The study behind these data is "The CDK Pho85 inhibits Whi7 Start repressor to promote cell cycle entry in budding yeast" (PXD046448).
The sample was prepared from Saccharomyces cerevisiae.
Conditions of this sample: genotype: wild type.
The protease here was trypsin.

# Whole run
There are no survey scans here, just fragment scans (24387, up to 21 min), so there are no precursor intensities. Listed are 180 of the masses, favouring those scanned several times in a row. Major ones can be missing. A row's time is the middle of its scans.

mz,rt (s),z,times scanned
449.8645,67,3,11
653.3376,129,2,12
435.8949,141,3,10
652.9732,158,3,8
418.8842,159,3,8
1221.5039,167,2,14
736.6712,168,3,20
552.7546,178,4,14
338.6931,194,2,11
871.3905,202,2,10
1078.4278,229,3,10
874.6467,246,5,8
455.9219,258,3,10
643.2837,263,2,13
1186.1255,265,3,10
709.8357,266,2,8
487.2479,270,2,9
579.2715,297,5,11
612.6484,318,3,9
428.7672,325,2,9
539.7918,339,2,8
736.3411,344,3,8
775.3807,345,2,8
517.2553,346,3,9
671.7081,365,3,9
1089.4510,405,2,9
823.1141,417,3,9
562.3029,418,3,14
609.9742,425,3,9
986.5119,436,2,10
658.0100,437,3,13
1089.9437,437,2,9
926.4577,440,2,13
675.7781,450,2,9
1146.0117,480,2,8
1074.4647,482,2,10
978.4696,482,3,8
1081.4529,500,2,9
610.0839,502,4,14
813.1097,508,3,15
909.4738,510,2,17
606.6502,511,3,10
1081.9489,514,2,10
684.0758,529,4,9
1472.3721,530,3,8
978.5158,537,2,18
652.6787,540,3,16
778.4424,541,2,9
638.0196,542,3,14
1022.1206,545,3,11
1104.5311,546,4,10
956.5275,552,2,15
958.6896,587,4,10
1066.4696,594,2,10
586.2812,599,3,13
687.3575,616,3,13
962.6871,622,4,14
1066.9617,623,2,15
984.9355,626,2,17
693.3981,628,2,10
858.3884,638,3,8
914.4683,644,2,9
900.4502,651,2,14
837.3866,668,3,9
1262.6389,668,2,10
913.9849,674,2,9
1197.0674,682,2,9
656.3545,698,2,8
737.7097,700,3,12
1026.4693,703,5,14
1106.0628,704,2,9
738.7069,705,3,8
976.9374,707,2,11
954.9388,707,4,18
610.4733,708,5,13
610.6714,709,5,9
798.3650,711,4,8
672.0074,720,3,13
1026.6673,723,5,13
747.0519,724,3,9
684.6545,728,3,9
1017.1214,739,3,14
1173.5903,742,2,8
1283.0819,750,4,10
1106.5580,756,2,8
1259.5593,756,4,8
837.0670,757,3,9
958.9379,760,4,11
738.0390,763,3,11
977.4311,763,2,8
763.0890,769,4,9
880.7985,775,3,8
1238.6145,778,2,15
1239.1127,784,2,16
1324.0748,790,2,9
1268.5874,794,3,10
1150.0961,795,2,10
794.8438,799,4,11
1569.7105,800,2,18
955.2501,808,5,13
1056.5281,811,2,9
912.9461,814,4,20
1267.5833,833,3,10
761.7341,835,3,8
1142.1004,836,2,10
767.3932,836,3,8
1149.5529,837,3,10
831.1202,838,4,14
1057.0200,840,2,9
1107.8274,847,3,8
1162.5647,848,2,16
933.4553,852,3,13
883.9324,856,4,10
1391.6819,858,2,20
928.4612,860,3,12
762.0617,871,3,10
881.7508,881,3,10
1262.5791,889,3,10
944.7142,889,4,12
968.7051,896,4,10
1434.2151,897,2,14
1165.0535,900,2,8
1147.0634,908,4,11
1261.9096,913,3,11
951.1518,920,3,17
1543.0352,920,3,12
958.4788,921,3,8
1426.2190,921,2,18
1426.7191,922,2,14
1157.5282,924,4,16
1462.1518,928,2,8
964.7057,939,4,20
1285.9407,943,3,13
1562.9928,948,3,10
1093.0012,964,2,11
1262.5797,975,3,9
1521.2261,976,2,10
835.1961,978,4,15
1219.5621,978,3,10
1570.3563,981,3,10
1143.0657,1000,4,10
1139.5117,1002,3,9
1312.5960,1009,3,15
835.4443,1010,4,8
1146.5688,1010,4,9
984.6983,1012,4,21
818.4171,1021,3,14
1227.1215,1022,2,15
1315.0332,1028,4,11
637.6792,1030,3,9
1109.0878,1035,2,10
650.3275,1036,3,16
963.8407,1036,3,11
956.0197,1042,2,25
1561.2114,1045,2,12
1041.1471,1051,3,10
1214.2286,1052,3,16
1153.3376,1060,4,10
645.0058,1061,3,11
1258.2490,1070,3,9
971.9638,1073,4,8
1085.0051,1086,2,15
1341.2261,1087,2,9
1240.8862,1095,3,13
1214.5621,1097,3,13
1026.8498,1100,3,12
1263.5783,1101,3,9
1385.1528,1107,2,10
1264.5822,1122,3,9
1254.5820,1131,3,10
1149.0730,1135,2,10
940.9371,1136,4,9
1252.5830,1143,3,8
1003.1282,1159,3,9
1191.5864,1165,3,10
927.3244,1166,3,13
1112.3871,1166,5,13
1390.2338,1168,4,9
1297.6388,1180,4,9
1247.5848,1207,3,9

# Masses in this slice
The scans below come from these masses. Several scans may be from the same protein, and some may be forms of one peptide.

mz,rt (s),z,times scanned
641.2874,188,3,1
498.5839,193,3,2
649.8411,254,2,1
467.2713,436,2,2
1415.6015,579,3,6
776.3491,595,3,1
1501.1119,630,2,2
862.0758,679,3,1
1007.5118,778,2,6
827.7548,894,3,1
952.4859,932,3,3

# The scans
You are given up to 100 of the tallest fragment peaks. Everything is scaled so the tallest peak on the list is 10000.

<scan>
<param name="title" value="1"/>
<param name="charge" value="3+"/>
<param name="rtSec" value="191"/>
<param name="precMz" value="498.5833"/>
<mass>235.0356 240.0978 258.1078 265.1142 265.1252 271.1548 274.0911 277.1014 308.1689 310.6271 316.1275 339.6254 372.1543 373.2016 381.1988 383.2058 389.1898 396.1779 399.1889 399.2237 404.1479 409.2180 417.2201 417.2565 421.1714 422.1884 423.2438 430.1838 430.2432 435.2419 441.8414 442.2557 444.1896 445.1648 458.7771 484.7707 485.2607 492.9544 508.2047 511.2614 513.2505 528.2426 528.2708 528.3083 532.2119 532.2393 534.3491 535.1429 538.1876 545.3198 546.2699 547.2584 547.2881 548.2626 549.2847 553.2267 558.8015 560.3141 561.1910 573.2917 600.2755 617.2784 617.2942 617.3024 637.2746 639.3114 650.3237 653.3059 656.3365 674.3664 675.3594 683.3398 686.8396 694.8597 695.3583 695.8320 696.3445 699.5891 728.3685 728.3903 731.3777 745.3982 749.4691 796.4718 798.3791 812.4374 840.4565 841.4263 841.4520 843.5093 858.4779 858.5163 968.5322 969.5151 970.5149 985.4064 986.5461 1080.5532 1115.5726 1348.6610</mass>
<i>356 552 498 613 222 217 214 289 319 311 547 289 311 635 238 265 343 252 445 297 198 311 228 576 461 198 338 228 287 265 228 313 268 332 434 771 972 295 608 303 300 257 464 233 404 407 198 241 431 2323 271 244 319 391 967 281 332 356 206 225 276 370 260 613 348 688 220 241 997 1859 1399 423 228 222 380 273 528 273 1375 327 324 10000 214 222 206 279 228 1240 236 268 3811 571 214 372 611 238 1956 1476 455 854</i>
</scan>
Marked peaks: 417.2565 [y(3) +NRK] | 545.3198 [y(4) +Q] | 674.3664 [y(5) +E] | 745.3982 [y(6) +A] | 373.2016 [y(6)²⁺] | 858.4779 [y(7) +L] | 986.5461 [y(8) +Q] | 1115.5726 [y(9) +E] | 508.2047 [b(4)] | 656.3365 [y(5)-H2O] | 728.3685 [y(6)-NH3] | 840.4565 [y(7)-H2O] | 841.4520 [y(7)-NH3] | 968.5322 [y(8)-H2O] | 969.5151 [y(8)-NH3] | 484.7707 [y(8)-H2O²⁺] | 485.2607 [y(8)-NH3²⁺] | 549.2847 [y(9)-H2O²⁺] | 694.8597 [y(11)-H2O²⁺] | 240.0978 [internal EQ-H2O] | 258.1078 [internal EQ] | 372.1543 [internal EQN] | 421.1714 [internal QYE]
Candidates: {"SQYEQLAEQNRK": "firm"}
Protein: Keratin, type I cytoskeletal 10 (KRT10, P13645, Homo sapiens) (or a close relative), a common contaminant

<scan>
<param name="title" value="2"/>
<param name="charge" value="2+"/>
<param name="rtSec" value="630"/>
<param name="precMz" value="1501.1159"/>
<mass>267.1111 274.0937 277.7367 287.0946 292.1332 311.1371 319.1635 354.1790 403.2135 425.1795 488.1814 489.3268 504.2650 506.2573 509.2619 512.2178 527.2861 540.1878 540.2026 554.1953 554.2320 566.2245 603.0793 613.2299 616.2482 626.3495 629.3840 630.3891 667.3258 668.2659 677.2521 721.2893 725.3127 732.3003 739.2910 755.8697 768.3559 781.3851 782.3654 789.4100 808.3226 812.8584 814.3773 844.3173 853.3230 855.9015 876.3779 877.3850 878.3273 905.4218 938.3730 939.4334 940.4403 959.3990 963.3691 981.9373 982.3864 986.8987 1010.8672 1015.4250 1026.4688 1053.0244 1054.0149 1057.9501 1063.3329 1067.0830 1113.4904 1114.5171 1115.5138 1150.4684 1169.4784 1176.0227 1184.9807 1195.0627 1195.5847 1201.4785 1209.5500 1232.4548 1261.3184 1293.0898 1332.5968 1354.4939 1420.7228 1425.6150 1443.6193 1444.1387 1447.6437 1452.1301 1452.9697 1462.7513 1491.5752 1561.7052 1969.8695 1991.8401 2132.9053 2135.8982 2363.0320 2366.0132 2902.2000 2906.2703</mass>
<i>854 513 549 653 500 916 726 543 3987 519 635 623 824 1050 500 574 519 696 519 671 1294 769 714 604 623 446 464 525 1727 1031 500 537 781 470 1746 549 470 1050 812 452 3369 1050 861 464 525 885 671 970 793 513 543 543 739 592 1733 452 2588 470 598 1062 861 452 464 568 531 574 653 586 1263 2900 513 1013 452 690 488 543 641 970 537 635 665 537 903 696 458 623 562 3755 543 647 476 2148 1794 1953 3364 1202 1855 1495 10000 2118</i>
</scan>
Marked peaks: 403.2135 [y(3) +PMR] | 504.2650 [y(4) +T] | 667.3258 [y(5) +Y] | 939.4334 [y(8) +GTN] | 1026.4688 [y(9) +S] | 1113.4904 [y(10) +S] | 1561.7052 [y(14)] | 311.1371 [b(2) +YF] | 554.2320 [b(4) +DQ] | 668.2659 [b(5) +N] | 739.2910 [b(6) +A] | 1447.6437 [y(13)-NH3] | 721.2893 [b(6)-H2O] | 808.3226 [b(7)-H2O] | 982.3864 [b(9)-H2O] | 1169.4784 [b(11)-NH3] | 1452.1301 [precursor-H3PO4²⁺]
Candidates: {"YFDQNASSSSVSS(+79.97)PSTYSSGTNYTPMR": "tentative", "YFDQNASSSSVS(+79.97)SPSTYSSGTNYTPMR": "speculative"}
Same sequence; the site is what is uncertain.
Protein: G1/S-specific cyclin CLN1 (CLN1, P20437), if the peptide is right

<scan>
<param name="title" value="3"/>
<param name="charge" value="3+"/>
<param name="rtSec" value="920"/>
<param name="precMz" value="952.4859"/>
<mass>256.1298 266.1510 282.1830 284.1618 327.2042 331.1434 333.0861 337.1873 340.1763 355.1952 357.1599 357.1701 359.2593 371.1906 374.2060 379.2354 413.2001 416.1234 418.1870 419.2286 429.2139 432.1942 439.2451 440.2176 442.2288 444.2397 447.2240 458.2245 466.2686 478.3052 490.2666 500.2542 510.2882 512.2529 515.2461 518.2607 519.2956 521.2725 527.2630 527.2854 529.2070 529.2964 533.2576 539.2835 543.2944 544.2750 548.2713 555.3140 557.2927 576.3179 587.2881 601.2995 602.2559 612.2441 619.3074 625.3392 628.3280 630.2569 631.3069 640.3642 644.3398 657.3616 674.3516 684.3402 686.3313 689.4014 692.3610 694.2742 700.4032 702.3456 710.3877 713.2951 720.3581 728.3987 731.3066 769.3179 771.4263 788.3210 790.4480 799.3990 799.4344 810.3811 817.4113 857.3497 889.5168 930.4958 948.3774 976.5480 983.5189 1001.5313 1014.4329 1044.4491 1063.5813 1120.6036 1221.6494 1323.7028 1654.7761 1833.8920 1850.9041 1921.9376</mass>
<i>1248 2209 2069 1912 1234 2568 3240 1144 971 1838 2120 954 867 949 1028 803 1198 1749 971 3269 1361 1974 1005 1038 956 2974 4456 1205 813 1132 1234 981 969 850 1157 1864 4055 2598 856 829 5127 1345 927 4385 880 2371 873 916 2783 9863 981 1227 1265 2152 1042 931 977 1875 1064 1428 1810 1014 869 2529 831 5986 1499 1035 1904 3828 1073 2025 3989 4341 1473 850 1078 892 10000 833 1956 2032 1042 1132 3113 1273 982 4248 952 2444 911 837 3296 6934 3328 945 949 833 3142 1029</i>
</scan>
Marked peaks: 519.2956 [y(4)] | 576.3179 [y(5) +G] | 689.4014 [y(6) +L] | 790.4480 [y(7) +T] | 889.5168 [y(8) +V] | 619.3074 [b(6)] | 601.2995 [b(6)-H2O] | 256.1298 [internal APS] | 266.1510 [internal PSV-H2O] | 282.1830 [internal PLA] | 284.1618 [internal PSV] | 331.1434 [internal LGC(+57.02)] | 355.1952 [internal APSV] | 374.2060 [internal YPL] | 379.2354 [internal PLAP] | 432.1942 [internal NSMV] | 447.2240 [internal PSVY] | 544.2750 [internal PSVYP] | 657.3616 [internal PSVYPL]
Candidates: {"TAPSVYPLAPGTALKS(+79.97)NSMVTLGC(+57.02)LVK": "tentative", "TAPSVYPLAPGT(+79.97)ALKSNSMVTLGC(+57.02)LVK": "speculative", "TAPSVYPLAPGTALKSNS(+79.97)MVTLGC(+57.02)LVK": "speculative"}
Same sequence; the site is what is uncertain.

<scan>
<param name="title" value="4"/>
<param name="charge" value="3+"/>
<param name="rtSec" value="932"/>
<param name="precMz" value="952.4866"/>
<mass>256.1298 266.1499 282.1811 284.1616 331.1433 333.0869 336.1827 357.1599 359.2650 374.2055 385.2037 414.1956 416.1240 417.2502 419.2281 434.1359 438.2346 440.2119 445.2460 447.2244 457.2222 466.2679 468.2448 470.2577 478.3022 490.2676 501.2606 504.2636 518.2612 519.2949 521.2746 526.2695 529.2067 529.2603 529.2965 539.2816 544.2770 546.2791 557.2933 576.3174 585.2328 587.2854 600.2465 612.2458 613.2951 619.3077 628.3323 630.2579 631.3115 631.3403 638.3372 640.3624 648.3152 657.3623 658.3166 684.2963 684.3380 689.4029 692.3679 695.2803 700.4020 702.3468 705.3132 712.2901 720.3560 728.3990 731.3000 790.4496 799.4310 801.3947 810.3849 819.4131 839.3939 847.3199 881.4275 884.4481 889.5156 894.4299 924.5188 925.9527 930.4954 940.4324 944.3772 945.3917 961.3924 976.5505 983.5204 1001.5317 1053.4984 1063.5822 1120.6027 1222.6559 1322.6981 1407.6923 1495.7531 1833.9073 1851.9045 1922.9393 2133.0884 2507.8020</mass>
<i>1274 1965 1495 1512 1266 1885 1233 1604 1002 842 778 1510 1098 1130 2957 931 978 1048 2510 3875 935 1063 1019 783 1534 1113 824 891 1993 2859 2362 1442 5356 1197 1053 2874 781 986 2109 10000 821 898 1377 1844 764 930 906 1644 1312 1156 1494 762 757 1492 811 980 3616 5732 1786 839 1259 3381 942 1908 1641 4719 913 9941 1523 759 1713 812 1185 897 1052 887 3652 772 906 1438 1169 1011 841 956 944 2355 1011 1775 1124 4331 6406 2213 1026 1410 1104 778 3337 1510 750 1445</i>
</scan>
Marked peaks: 359.2650 [y(3) +LVK] | 519.2949 [y(4) +C(+57.02)] | 576.3174 [y(5) +G] | 689.4029 [y(6) +L] | 790.4496 [y(7) +T] | 889.5156 [y(8) +V] | 619.3077 [b(6)] | 438.2346 [b(5)-H2O]
Candidates: {"TAPSVYPLAPGTALKS(+79.97)NSMVTLGC(+57.02)LVK": "tentative", "TAPSVYPLAPGTALKSNS(+79.97)MVTLGC(+57.02)LVK": "speculative"}
Same sequence; the site is what is uncertain.

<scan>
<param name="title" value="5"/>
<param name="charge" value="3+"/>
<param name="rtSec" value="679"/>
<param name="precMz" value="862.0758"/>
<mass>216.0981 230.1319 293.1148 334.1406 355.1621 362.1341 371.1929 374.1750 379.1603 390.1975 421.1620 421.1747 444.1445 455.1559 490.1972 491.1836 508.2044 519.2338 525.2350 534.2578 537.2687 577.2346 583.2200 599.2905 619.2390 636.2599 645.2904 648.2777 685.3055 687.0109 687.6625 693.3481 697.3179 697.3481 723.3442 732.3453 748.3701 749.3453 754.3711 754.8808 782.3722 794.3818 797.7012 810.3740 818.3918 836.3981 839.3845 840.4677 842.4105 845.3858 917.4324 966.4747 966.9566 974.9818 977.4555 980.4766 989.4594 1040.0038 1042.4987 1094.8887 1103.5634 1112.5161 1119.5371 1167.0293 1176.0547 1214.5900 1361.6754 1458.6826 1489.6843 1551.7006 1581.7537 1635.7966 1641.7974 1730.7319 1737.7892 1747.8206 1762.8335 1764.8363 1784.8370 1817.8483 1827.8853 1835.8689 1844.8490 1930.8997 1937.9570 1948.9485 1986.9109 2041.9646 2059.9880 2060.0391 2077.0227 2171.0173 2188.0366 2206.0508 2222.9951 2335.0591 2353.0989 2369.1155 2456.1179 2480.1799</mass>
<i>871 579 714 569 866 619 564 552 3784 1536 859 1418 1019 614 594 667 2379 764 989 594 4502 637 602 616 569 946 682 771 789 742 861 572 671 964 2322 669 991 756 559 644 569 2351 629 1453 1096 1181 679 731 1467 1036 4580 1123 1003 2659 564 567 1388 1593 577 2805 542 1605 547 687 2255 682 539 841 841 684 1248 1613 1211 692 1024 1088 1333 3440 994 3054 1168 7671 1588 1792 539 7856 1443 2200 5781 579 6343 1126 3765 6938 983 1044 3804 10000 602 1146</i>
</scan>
Relative to scan 1, this peptide measures about 1090.48 Da heavier. The peaks in common include that scan's b(4). Moved by the same mass: that scan's y(4) to 1635.7966 (y(13) here), y(5) to 1764.8363 (y(14) here), y(6) to 1835.8689 (y(15) here), y(7) to 1948.9485 (y(16) here), y(8) to 2077.0227 (y(17) here).
Marked peaks: 390.1975 [y(3) +NEK] | 537.2687 [y(4) +F] | 723.3442 [y(5) +W] | 794.3818 [y(6) +A] | 697.3481 [y(11)²⁺] | 754.3711 [y(12)²⁺ +N] | 1635.7966 [y(13) +Q] | 818.3918 [y(13)²⁺] | 1764.8363 [y(14) +E] | 1835.8689 [y(15) +A] | 1948.9485 [y(16) +L] | 974.9818 [y(16)²⁺] | 2077.0227 [y(17) +Q] | 2206.0508 [y(18) +E] | 2369.1155 [y(19) +Y] | 216.0981 [b(2) +SQ] | 379.1603 [b(3) +Y] | 508.2044 [b(4) +E] | 636.2599 [b(5) +Q] | 749.3453 [b(6) +L] | 1747.8206 [y(14)-NH3] | 1817.8483 [y(15)-H2O] | 966.4747 [y(16)-NH3²⁺] | 2059.9880 [y(17)-NH3] | 2188.0366 [y(18)-H2O] | 1176.0547 [y(19)-H2O²⁺] | 2480.1799 [y(20)-NH3] | 362.1341 [b(3)-NH3] | 490.1972 [b(4)-H2O] | 491.1836 [b(4)-NH3] | 619.2390 [b(5)-NH3] | 1458.6826 [b(12)-NH3] | 1844.8490 [b(16)-NH3] | 293.1148 [internal YE] | 371.1929 [internal EQL] | 421.1747 [internal QYE] | 519.2338 [internal AWFN] | 534.2578 [internal YEQL]
Candidates: {"SQYEQLAEQNRKDAEAWFNEK": "firm"}
Protein: Keratin, type I cytoskeletal 10 (KRT10, P13645, Homo sapiens) (or a close relative), a common contaminant

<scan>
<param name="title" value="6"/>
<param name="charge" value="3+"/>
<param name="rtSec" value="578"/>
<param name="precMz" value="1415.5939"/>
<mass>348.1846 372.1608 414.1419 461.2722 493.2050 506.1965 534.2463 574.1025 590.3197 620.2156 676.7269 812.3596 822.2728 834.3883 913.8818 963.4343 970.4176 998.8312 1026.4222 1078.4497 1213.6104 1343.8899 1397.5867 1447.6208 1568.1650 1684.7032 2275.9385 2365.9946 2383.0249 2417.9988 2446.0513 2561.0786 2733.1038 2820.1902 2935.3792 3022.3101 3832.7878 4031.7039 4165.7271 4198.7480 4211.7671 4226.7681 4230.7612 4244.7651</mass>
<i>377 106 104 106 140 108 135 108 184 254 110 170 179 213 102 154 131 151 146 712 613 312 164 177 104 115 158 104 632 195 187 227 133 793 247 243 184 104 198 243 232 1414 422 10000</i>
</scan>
Marked peaks: 348.1846 [y(3) +NSK] | 461.2722 [y(4) +L] | 590.3197 [y(5) +E] | 834.3883 [y(7) +DE] | 963.4343 [y(8) +E] | 1078.4497 [y(9) +D] | 1684.7032 [y(15)] | 2383.0249 [y(22)] | 1447.6208 [y(27)²⁺] | 1343.8899 [y(38)³⁺] | 620.2156 [b(6)] | 822.2728 [b(8) +SD] | 2275.9385 [b(22)] | 2446.0513 [b(24) +GL] | 2561.0786 [b(25) +D] | 2733.1038 [b(27) +GD] | 2365.9946 [y(22)-NH3] | 1568.1650 [y(29)-NH3²⁺] | 4244.7651 [precursor]
Candidates: {"SQSSDDSDATVEEHISSSPQSTGLDGDTTTMDEDEELNSK": "good"}
Protein: G1/S-specific cyclin CLN1 (CLN1, P20437)

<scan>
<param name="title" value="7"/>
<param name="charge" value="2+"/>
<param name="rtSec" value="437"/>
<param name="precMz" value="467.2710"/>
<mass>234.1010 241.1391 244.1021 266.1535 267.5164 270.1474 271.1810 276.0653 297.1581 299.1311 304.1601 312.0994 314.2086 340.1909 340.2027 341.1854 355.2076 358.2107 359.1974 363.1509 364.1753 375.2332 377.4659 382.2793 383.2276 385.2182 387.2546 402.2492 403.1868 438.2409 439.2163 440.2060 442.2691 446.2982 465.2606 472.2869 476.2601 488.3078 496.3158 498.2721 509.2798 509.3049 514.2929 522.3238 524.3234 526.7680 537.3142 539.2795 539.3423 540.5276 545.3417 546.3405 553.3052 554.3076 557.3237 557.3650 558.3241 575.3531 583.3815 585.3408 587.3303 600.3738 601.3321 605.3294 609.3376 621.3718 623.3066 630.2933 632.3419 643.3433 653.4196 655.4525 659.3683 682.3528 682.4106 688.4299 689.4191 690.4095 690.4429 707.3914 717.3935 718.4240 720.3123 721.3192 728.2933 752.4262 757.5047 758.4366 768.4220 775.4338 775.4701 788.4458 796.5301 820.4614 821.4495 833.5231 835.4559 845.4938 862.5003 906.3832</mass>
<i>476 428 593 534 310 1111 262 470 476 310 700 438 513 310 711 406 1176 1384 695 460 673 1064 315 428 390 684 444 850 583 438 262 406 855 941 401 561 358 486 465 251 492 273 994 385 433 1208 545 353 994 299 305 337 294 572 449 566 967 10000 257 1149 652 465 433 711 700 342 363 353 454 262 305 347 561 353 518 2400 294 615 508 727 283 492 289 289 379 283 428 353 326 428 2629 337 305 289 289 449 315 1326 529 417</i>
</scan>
Marked peaks: 375.2332 [y(3) +SLR] | 575.3531 [y(5) +SL] | 688.4299 [y(6) +I] | 775.4701 [y(7) +S] | 862.5003 [y(8) +S] | 359.1974 [b(4)] | 271.1810 [y(2)-NH3] | 358.2107 [y(3)-NH3] | 558.3241 [y(5)-NH3] | 758.4366 [y(7)-NH3] | 341.1854 [b(4)-H2O] | 314.2086 [internal ISL]
Candidates: {"ASSISLSLR": "firm"}
Protein: G1/S-specific cyclin CLN1 (CLN1, P20437)

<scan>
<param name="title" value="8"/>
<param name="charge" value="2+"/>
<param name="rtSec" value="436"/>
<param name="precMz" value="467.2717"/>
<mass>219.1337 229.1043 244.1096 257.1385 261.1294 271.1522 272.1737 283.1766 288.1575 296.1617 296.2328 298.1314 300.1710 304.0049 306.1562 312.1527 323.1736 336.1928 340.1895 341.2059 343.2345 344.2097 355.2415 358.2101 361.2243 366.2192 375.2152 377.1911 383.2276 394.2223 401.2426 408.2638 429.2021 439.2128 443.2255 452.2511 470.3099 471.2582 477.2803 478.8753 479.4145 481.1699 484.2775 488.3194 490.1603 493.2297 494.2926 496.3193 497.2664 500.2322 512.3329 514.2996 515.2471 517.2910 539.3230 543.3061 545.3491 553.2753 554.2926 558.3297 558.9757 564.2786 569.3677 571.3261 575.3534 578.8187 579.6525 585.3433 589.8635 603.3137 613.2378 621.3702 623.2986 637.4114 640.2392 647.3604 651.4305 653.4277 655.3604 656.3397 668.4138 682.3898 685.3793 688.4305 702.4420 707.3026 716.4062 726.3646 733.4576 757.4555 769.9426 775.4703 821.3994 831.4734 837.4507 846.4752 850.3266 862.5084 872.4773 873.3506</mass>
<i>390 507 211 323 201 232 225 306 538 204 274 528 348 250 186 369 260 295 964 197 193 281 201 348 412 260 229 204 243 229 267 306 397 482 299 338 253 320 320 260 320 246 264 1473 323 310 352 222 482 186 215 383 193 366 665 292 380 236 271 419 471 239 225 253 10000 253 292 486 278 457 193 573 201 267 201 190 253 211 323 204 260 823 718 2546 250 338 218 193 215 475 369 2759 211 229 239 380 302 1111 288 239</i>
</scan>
Same precursor as scan 7 and at about the same time. Recurring here: scan 7's y(5), y(6), y(7) and y(8).
Marked peaks: 488.3194 [y(4)] | 575.3534 [y(5) +S] | 688.4305 [y(6) +I] | 775.4703 [y(7) +S] | 862.5084 [y(8) +S] | 358.2101 [y(3)-NH3] | 470.3099 [y(4)-H2O] | 558.3297 [y(5)-NH3] | 757.4555 [y(7)-H2O] | 288.1575 [internal SSI] | 401.2426 [internal SISL]
Candidates: {"ASSISLSLR": "firm"}
Protein: G1/S-specific cyclin CLN1 (CLN1, P20437)

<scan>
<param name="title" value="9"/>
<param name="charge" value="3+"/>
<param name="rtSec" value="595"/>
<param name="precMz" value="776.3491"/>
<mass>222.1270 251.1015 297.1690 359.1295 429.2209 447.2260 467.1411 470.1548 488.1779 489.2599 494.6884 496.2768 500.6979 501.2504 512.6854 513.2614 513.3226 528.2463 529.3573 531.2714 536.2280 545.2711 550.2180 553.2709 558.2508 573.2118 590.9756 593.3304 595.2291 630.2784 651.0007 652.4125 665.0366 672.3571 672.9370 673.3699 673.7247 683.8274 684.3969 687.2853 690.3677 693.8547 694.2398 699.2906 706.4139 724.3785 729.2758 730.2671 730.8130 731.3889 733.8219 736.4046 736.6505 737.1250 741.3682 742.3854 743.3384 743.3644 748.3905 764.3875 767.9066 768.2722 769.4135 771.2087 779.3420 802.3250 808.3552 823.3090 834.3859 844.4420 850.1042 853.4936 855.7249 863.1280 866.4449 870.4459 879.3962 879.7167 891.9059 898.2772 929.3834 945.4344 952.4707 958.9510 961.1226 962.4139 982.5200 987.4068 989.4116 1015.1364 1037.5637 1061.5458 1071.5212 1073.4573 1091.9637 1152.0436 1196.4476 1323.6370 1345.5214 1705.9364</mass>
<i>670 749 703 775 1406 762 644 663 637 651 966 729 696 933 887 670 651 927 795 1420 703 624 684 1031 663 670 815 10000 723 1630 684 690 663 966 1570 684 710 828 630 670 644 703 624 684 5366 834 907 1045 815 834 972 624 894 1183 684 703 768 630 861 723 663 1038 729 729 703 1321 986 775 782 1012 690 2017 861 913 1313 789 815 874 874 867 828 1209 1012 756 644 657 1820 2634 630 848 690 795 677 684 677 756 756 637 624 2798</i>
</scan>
Marked peaks: 496.2768 [y(4)] | 593.3304 [y(5) +P] | 297.1690 [y(5)²⁺] | 706.4139 [y(6) +I] | 853.4936 [y(7) +F] | 982.5200 [y(8) +E] | 630.2784 [b(5)] | 687.2853 [b(6) +G] | 802.3250 [b(7) +D] | 987.4068 [b(9) +GQ] | 1345.5214 [b(12) +EDN] | 962.4139 [y(17)-H2O²⁺] | 550.2180 [b(10)-NH3²⁺] | 729.2758 [b(13)-NH3²⁺] | 447.2260 [internal PTFT]
Candidates: {"KEQDEGDGQEDNEFIPTFTK": "good"}
Protein: 60S ribosome subunit biogenesis protein NOP8 (NOP8, Q08287)

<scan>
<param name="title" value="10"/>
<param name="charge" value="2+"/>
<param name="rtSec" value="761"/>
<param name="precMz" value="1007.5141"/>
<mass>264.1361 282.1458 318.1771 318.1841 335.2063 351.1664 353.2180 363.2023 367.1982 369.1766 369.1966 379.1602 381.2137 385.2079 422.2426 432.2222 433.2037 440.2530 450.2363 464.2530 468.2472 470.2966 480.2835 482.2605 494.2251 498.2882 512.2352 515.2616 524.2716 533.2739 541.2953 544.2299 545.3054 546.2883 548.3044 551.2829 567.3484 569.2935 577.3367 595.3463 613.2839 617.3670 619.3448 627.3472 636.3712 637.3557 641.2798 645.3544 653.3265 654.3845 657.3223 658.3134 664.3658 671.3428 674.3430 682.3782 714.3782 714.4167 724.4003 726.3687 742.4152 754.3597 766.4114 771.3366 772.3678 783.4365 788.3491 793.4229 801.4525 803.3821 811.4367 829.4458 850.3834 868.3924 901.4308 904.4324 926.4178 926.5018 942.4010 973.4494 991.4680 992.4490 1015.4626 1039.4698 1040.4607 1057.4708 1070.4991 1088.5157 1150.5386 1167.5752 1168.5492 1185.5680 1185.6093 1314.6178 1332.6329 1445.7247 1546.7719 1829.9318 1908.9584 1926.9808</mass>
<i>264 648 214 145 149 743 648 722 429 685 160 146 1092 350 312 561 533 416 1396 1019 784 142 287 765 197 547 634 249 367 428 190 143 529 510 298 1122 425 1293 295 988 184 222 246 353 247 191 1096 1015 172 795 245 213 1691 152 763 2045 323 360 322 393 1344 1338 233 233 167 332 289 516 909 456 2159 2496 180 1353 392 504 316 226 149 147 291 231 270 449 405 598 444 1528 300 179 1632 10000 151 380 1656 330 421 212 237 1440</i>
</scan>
Marked peaks: 1088.5157 [y(9)] | 1185.5680 [y(10) +P] | 1926.9808 [y(17)] | 385.2079 [b(4)] | 482.2605 [b(5) +P] | 595.3463 [b(6) +L] | 829.4458 [b(8) +YA] | 926.5018 [b(9) +P] | 1908.9584 [b(17)] | 1070.4991 [y(9)-H2O] | 1167.5752 [y(10)-H2O] | 367.1982 [b(4)-H2O] | 464.2530 [b(5)-H2O] | 577.3367 [b(6)-H2O] | 811.4367 [b(8)-H2O] | 567.3484 [a(6)] | 801.4525 [a(8)]
Candidates: {"SSLPPLYAPAVYELT(+79.97)LIS": "tentative", "SSLPPLYAPAVY(+79.97)ELTLIS": "speculative", "SSLPPLYAPAVYELTLIS(+79.97)": "speculative"}
Same sequence; the site is what is uncertain.
Protein: PH domain-containing protein YHR131C (YHR131C, P38835), if the peptide is right

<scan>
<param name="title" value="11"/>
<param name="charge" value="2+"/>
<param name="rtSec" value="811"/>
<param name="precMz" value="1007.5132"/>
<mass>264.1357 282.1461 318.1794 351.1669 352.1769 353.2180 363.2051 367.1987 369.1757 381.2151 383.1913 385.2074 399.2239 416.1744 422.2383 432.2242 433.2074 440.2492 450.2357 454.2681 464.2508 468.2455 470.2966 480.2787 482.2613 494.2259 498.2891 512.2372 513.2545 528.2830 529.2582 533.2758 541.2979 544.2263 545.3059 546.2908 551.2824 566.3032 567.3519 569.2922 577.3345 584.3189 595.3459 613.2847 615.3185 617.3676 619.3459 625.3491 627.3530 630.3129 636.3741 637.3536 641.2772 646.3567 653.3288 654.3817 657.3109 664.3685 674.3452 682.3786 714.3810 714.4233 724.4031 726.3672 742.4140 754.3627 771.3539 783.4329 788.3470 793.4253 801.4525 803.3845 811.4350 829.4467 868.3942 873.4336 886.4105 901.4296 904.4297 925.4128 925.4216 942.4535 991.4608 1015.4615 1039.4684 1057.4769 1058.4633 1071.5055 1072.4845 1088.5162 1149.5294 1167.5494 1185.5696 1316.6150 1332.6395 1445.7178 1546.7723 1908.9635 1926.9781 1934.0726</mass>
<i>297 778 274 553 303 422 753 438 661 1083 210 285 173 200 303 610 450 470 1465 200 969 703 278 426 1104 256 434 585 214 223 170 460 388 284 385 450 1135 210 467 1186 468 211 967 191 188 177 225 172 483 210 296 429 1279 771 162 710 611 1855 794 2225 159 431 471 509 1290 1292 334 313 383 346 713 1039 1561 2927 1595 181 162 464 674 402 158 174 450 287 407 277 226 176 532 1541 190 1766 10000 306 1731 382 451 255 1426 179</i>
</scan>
Marked peaks: 1088.5162 [y(9)] | 1185.5696 [y(10) +P] | 1926.9781 [y(17)] | 385.2074 [b(4)] | 482.2613 [b(5) +P] | 595.3459 [b(6) +L] | 829.4467 [b(8) +YA] | 1908.9635 [b(17)] | 1167.5494 [y(10)-H2O] | 367.1987 [b(4)-H2O] | 464.2508 [b(5)-H2O] | 577.3345 [b(6)-H2O] | 811.4350 [b(8)-H2O] | 454.2681 [a(5)] | 567.3519 [a(6)] | 801.4525 [a(8)]
Candidates: {"SSLPPLYAPAVYELT(+79.97)LIS": "tentative", "SSLPPLYAPAVYELTLIS(+79.97)": "speculative", "SSLPPLYAPAVY(+79.97)ELTLIS": "speculative"}
Same sequence; the site is what is uncertain.
Protein: PH domain-containing protein YHR131C (YHR131C, P38835), if the peptide is right

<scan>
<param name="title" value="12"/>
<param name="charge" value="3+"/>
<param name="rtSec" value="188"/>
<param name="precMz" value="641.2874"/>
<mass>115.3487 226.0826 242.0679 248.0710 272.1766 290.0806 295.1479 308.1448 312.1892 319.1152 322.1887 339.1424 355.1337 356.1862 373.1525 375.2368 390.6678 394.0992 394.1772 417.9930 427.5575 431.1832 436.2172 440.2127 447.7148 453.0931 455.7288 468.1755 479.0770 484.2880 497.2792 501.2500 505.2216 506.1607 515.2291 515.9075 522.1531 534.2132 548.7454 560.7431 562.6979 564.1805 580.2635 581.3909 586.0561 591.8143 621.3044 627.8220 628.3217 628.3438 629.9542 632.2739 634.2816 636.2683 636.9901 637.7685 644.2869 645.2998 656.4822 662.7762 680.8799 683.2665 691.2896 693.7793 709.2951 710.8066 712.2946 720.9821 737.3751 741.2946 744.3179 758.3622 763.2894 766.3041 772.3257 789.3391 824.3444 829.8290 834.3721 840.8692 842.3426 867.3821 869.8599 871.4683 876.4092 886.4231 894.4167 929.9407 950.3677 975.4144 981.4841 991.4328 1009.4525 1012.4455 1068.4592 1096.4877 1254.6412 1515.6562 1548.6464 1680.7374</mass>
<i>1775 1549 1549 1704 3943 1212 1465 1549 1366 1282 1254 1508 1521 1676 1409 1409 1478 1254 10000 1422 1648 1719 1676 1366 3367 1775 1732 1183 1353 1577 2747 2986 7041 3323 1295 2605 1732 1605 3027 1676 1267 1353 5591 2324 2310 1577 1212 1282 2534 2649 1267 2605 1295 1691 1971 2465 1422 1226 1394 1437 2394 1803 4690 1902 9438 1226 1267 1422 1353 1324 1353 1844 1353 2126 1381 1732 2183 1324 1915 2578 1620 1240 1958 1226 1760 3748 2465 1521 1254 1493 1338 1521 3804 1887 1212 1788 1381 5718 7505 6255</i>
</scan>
Marked peaks: 394.1772 [y(3) +SC(+57.02)K] | 580.2635 [y(4) +W] | 709.2951 [y(5) +E] | 894.4167 [y(7) +GK] | 447.7148 [y(7)²⁺] | 1009.4525 [y(8) +N(+0.98)] | 505.2216 [y(8)²⁺] | 1096.4877 [y(9) +S] | 548.7454 [y(9)²⁺] | 662.7762 [y(11)²⁺ +NN] | 356.1862 [b(3) +NQL] | 691.2896 [y(5)-H2O] | 876.4092 [y(7)-H2O] | 991.4328 [y(8)-H2O] | 710.8066 [y(12)-H2O²⁺] | 1548.6464 [y(13)-H2O] | 226.0826 [b(2)-NH3] | 501.2500 [internal GKEW]
Candidates: {"NQLQNNNSN(+0.98)GKEWSC(+57.02)K": "firm"}
Protein: G1/S-specific cyclin CLN1 (CLN1, P20437)

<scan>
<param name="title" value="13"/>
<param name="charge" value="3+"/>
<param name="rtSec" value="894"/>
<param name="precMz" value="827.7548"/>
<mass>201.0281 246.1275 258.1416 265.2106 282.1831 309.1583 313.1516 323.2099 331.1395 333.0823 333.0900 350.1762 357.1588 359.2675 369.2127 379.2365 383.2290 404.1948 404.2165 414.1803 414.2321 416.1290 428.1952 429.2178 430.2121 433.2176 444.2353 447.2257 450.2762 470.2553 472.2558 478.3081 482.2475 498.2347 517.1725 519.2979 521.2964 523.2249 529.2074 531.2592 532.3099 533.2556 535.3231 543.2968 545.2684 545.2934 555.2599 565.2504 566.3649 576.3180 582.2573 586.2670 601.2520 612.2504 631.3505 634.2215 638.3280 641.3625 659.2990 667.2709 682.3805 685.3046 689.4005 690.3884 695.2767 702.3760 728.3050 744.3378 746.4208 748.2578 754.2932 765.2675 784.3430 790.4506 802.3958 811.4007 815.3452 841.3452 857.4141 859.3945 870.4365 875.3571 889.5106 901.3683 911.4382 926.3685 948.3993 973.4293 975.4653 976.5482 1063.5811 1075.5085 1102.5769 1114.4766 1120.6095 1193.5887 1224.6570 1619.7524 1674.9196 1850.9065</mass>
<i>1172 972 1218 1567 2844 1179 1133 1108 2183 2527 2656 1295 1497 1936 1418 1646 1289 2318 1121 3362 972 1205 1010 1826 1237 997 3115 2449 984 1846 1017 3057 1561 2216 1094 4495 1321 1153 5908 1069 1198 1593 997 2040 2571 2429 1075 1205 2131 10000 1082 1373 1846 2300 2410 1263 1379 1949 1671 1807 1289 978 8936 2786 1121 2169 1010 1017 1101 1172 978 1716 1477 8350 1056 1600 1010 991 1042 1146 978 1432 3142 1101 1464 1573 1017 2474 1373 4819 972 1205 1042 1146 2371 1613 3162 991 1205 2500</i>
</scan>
Marked peaks: 359.2675 [y(3) +LVK] | 519.2979 [y(4) +C(+57.02)] | 576.3180 [y(5) +G] | 689.4005 [y(6) +L] | 790.4506 [y(7) +T] | 889.5106 [y(8) +V] | 976.5482 [y(9) +S] | 1063.5811 [y(10) +S] | 1120.6095 [y(11) +G] | 1850.9065 [y(18)] | 350.1762 [b(3) +SVY] | 447.2257 [b(4) +P] | 631.3505 [b(6) +LA] | 429.2178 [b(4)-H2O] | 282.1831 [internal PLA] | 333.0900 [internal C(+57.02)GD] | 357.1588 [internal PVC(+57.02)] | 379.2365 [internal PLAP] | 414.1803 [internal PVC(+57.02)G] | 428.1952 [internal APVC(+57.02)] | 430.2121 [internal GC(+57.02)LV] | 529.2074 [internal PVC(+57.02)GD]
Candidates: {"SVYPLAPVC(+57.02)GDTTGSSVTLGC(+57.02)LVK": "firm"}

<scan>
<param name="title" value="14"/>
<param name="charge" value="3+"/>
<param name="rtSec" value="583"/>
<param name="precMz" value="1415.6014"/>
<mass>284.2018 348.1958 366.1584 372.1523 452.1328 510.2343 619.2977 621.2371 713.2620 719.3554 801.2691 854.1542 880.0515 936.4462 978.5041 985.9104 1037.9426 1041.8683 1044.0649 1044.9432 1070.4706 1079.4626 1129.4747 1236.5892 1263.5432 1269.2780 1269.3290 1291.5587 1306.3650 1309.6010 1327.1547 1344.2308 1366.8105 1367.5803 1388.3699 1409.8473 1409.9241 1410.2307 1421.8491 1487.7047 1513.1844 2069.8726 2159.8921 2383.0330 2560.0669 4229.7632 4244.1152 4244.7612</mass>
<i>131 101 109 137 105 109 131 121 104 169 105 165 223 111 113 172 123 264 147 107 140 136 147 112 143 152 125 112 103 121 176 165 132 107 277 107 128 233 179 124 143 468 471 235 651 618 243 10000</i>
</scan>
Marked peaks: 719.3554 [y(6)] | 1079.4626 [y(20)²⁺] | 2383.0330 [y(22) +PQ] | 372.1523 [b(4)-H2O] | 2069.8726 [b(20)-H2O] | 1129.4747 [b(22)-H2O²⁺] | 1409.9241 [precursor-NH3³⁺] | 4244.7612 [precursor]
Candidates: {"SQSSDDSDATVEEHISSSPQSTGLDGDTTTMDEDEELNSK": "tentative"}
Protein: G1/S-specific cyclin CLN1 (CLN1, P20437), if the peptide is right

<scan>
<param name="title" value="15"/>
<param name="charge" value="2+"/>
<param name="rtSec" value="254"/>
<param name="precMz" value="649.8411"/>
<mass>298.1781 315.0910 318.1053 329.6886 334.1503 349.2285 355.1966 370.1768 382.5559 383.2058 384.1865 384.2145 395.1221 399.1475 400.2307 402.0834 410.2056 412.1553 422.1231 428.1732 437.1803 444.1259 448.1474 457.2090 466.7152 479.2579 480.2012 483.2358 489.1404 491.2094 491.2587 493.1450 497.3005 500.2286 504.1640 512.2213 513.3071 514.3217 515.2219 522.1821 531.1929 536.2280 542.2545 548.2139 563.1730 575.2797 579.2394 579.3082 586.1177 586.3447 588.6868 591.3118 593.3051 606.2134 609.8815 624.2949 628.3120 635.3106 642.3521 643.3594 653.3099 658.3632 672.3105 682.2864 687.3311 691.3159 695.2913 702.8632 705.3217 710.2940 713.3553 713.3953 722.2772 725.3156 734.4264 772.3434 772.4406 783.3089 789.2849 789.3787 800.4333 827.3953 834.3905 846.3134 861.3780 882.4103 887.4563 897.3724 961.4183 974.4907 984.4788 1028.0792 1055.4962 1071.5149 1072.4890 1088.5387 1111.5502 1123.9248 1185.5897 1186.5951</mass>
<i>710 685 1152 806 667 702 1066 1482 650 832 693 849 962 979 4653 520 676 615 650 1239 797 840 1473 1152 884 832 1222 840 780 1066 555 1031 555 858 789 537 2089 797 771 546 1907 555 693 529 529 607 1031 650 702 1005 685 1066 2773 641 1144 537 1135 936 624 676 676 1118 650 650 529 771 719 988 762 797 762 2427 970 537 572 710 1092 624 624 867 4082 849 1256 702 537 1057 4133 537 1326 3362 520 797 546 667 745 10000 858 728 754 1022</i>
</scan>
Marked peaks: 400.2307 [y(3) +PQR] | 513.3071 [y(4) +I] | 642.3521 [y(5) +E] | 713.3953 [y(6) +A] | 800.4333 [y(7) +S] | 887.4563 [y(8) +S] | 974.4907 [y(9) +S] | 1088.5387 [y(10) +N] | 1185.5897 [y(11) +P] | 593.3051 [y(11)²⁺] | 383.2058 [y(3)-NH3] | 1071.5149 [y(10)-NH3] | 882.4103 [b(9)-NH3] | 1186.5951 [y(11) M+1]
Candidates: {"IPNSSSAEIPQR": "firm"}
Protein: G1/S-specific cyclin CLN1 (CLN1, P20437)

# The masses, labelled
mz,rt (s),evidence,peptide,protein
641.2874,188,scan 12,NQLQNNNSN(+0.98)GKEWSC(+57.02)K,CLN1
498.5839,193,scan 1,SQYEQLAEQNRK,"KRT10 of Homo sapiens (or a close relative), a contaminant"
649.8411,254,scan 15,IPNSSSAEIPQR,CLN1
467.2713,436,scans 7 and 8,ASSISLSLR,CLN1
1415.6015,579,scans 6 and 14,SQSSDDSDATVEEHISSSPQSTGLDGDTTTMDEDEELNSK,CLN1
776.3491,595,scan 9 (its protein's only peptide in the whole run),KEQDEGDGQEDNEFIPTFTK,NOP8 (rests on one peptide)
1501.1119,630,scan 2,YFDQNASSSSVSS(+79.97)PSTYSSGTNYTPMR (uncertain),"CLN1, if the peptide is right"
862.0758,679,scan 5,SQYEQLAEQNRKDAEAWFNEK,"KRT10 of Homo sapiens (or a close relative), a contaminant"
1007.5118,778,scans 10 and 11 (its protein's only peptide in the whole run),SSLPPLYAPAVYELT(+79.97)LIS (uncertain),"YHR131C, if the peptide is right (rests on one peptide)"
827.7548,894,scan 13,SVYPLAPVC(+57.02)GDTTGSSVTLGC(+57.02)LVK,-
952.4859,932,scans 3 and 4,TAPSVYPLAPGTALKS(+79.97)NSMVTLGC(+57.02)LVK (site uncertain),-

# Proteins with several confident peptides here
- Scans 1 and 5: 2 peptides of Keratin, type I cytoskeletal 10 (KRT10, P13645, Homo sapiens), a common contaminant. These scans cover residues 323-343 of its 584 residues.
- Scans 6, 7, 8, 12 and 15: 4 peptides of G1/S-specific cyclin CLN1 (CLN1, P20437). These scans cover residues 217-232, 235-274, 501-512 and 531-539 of its 546 residues. Scans 2 and 14 may belong here too.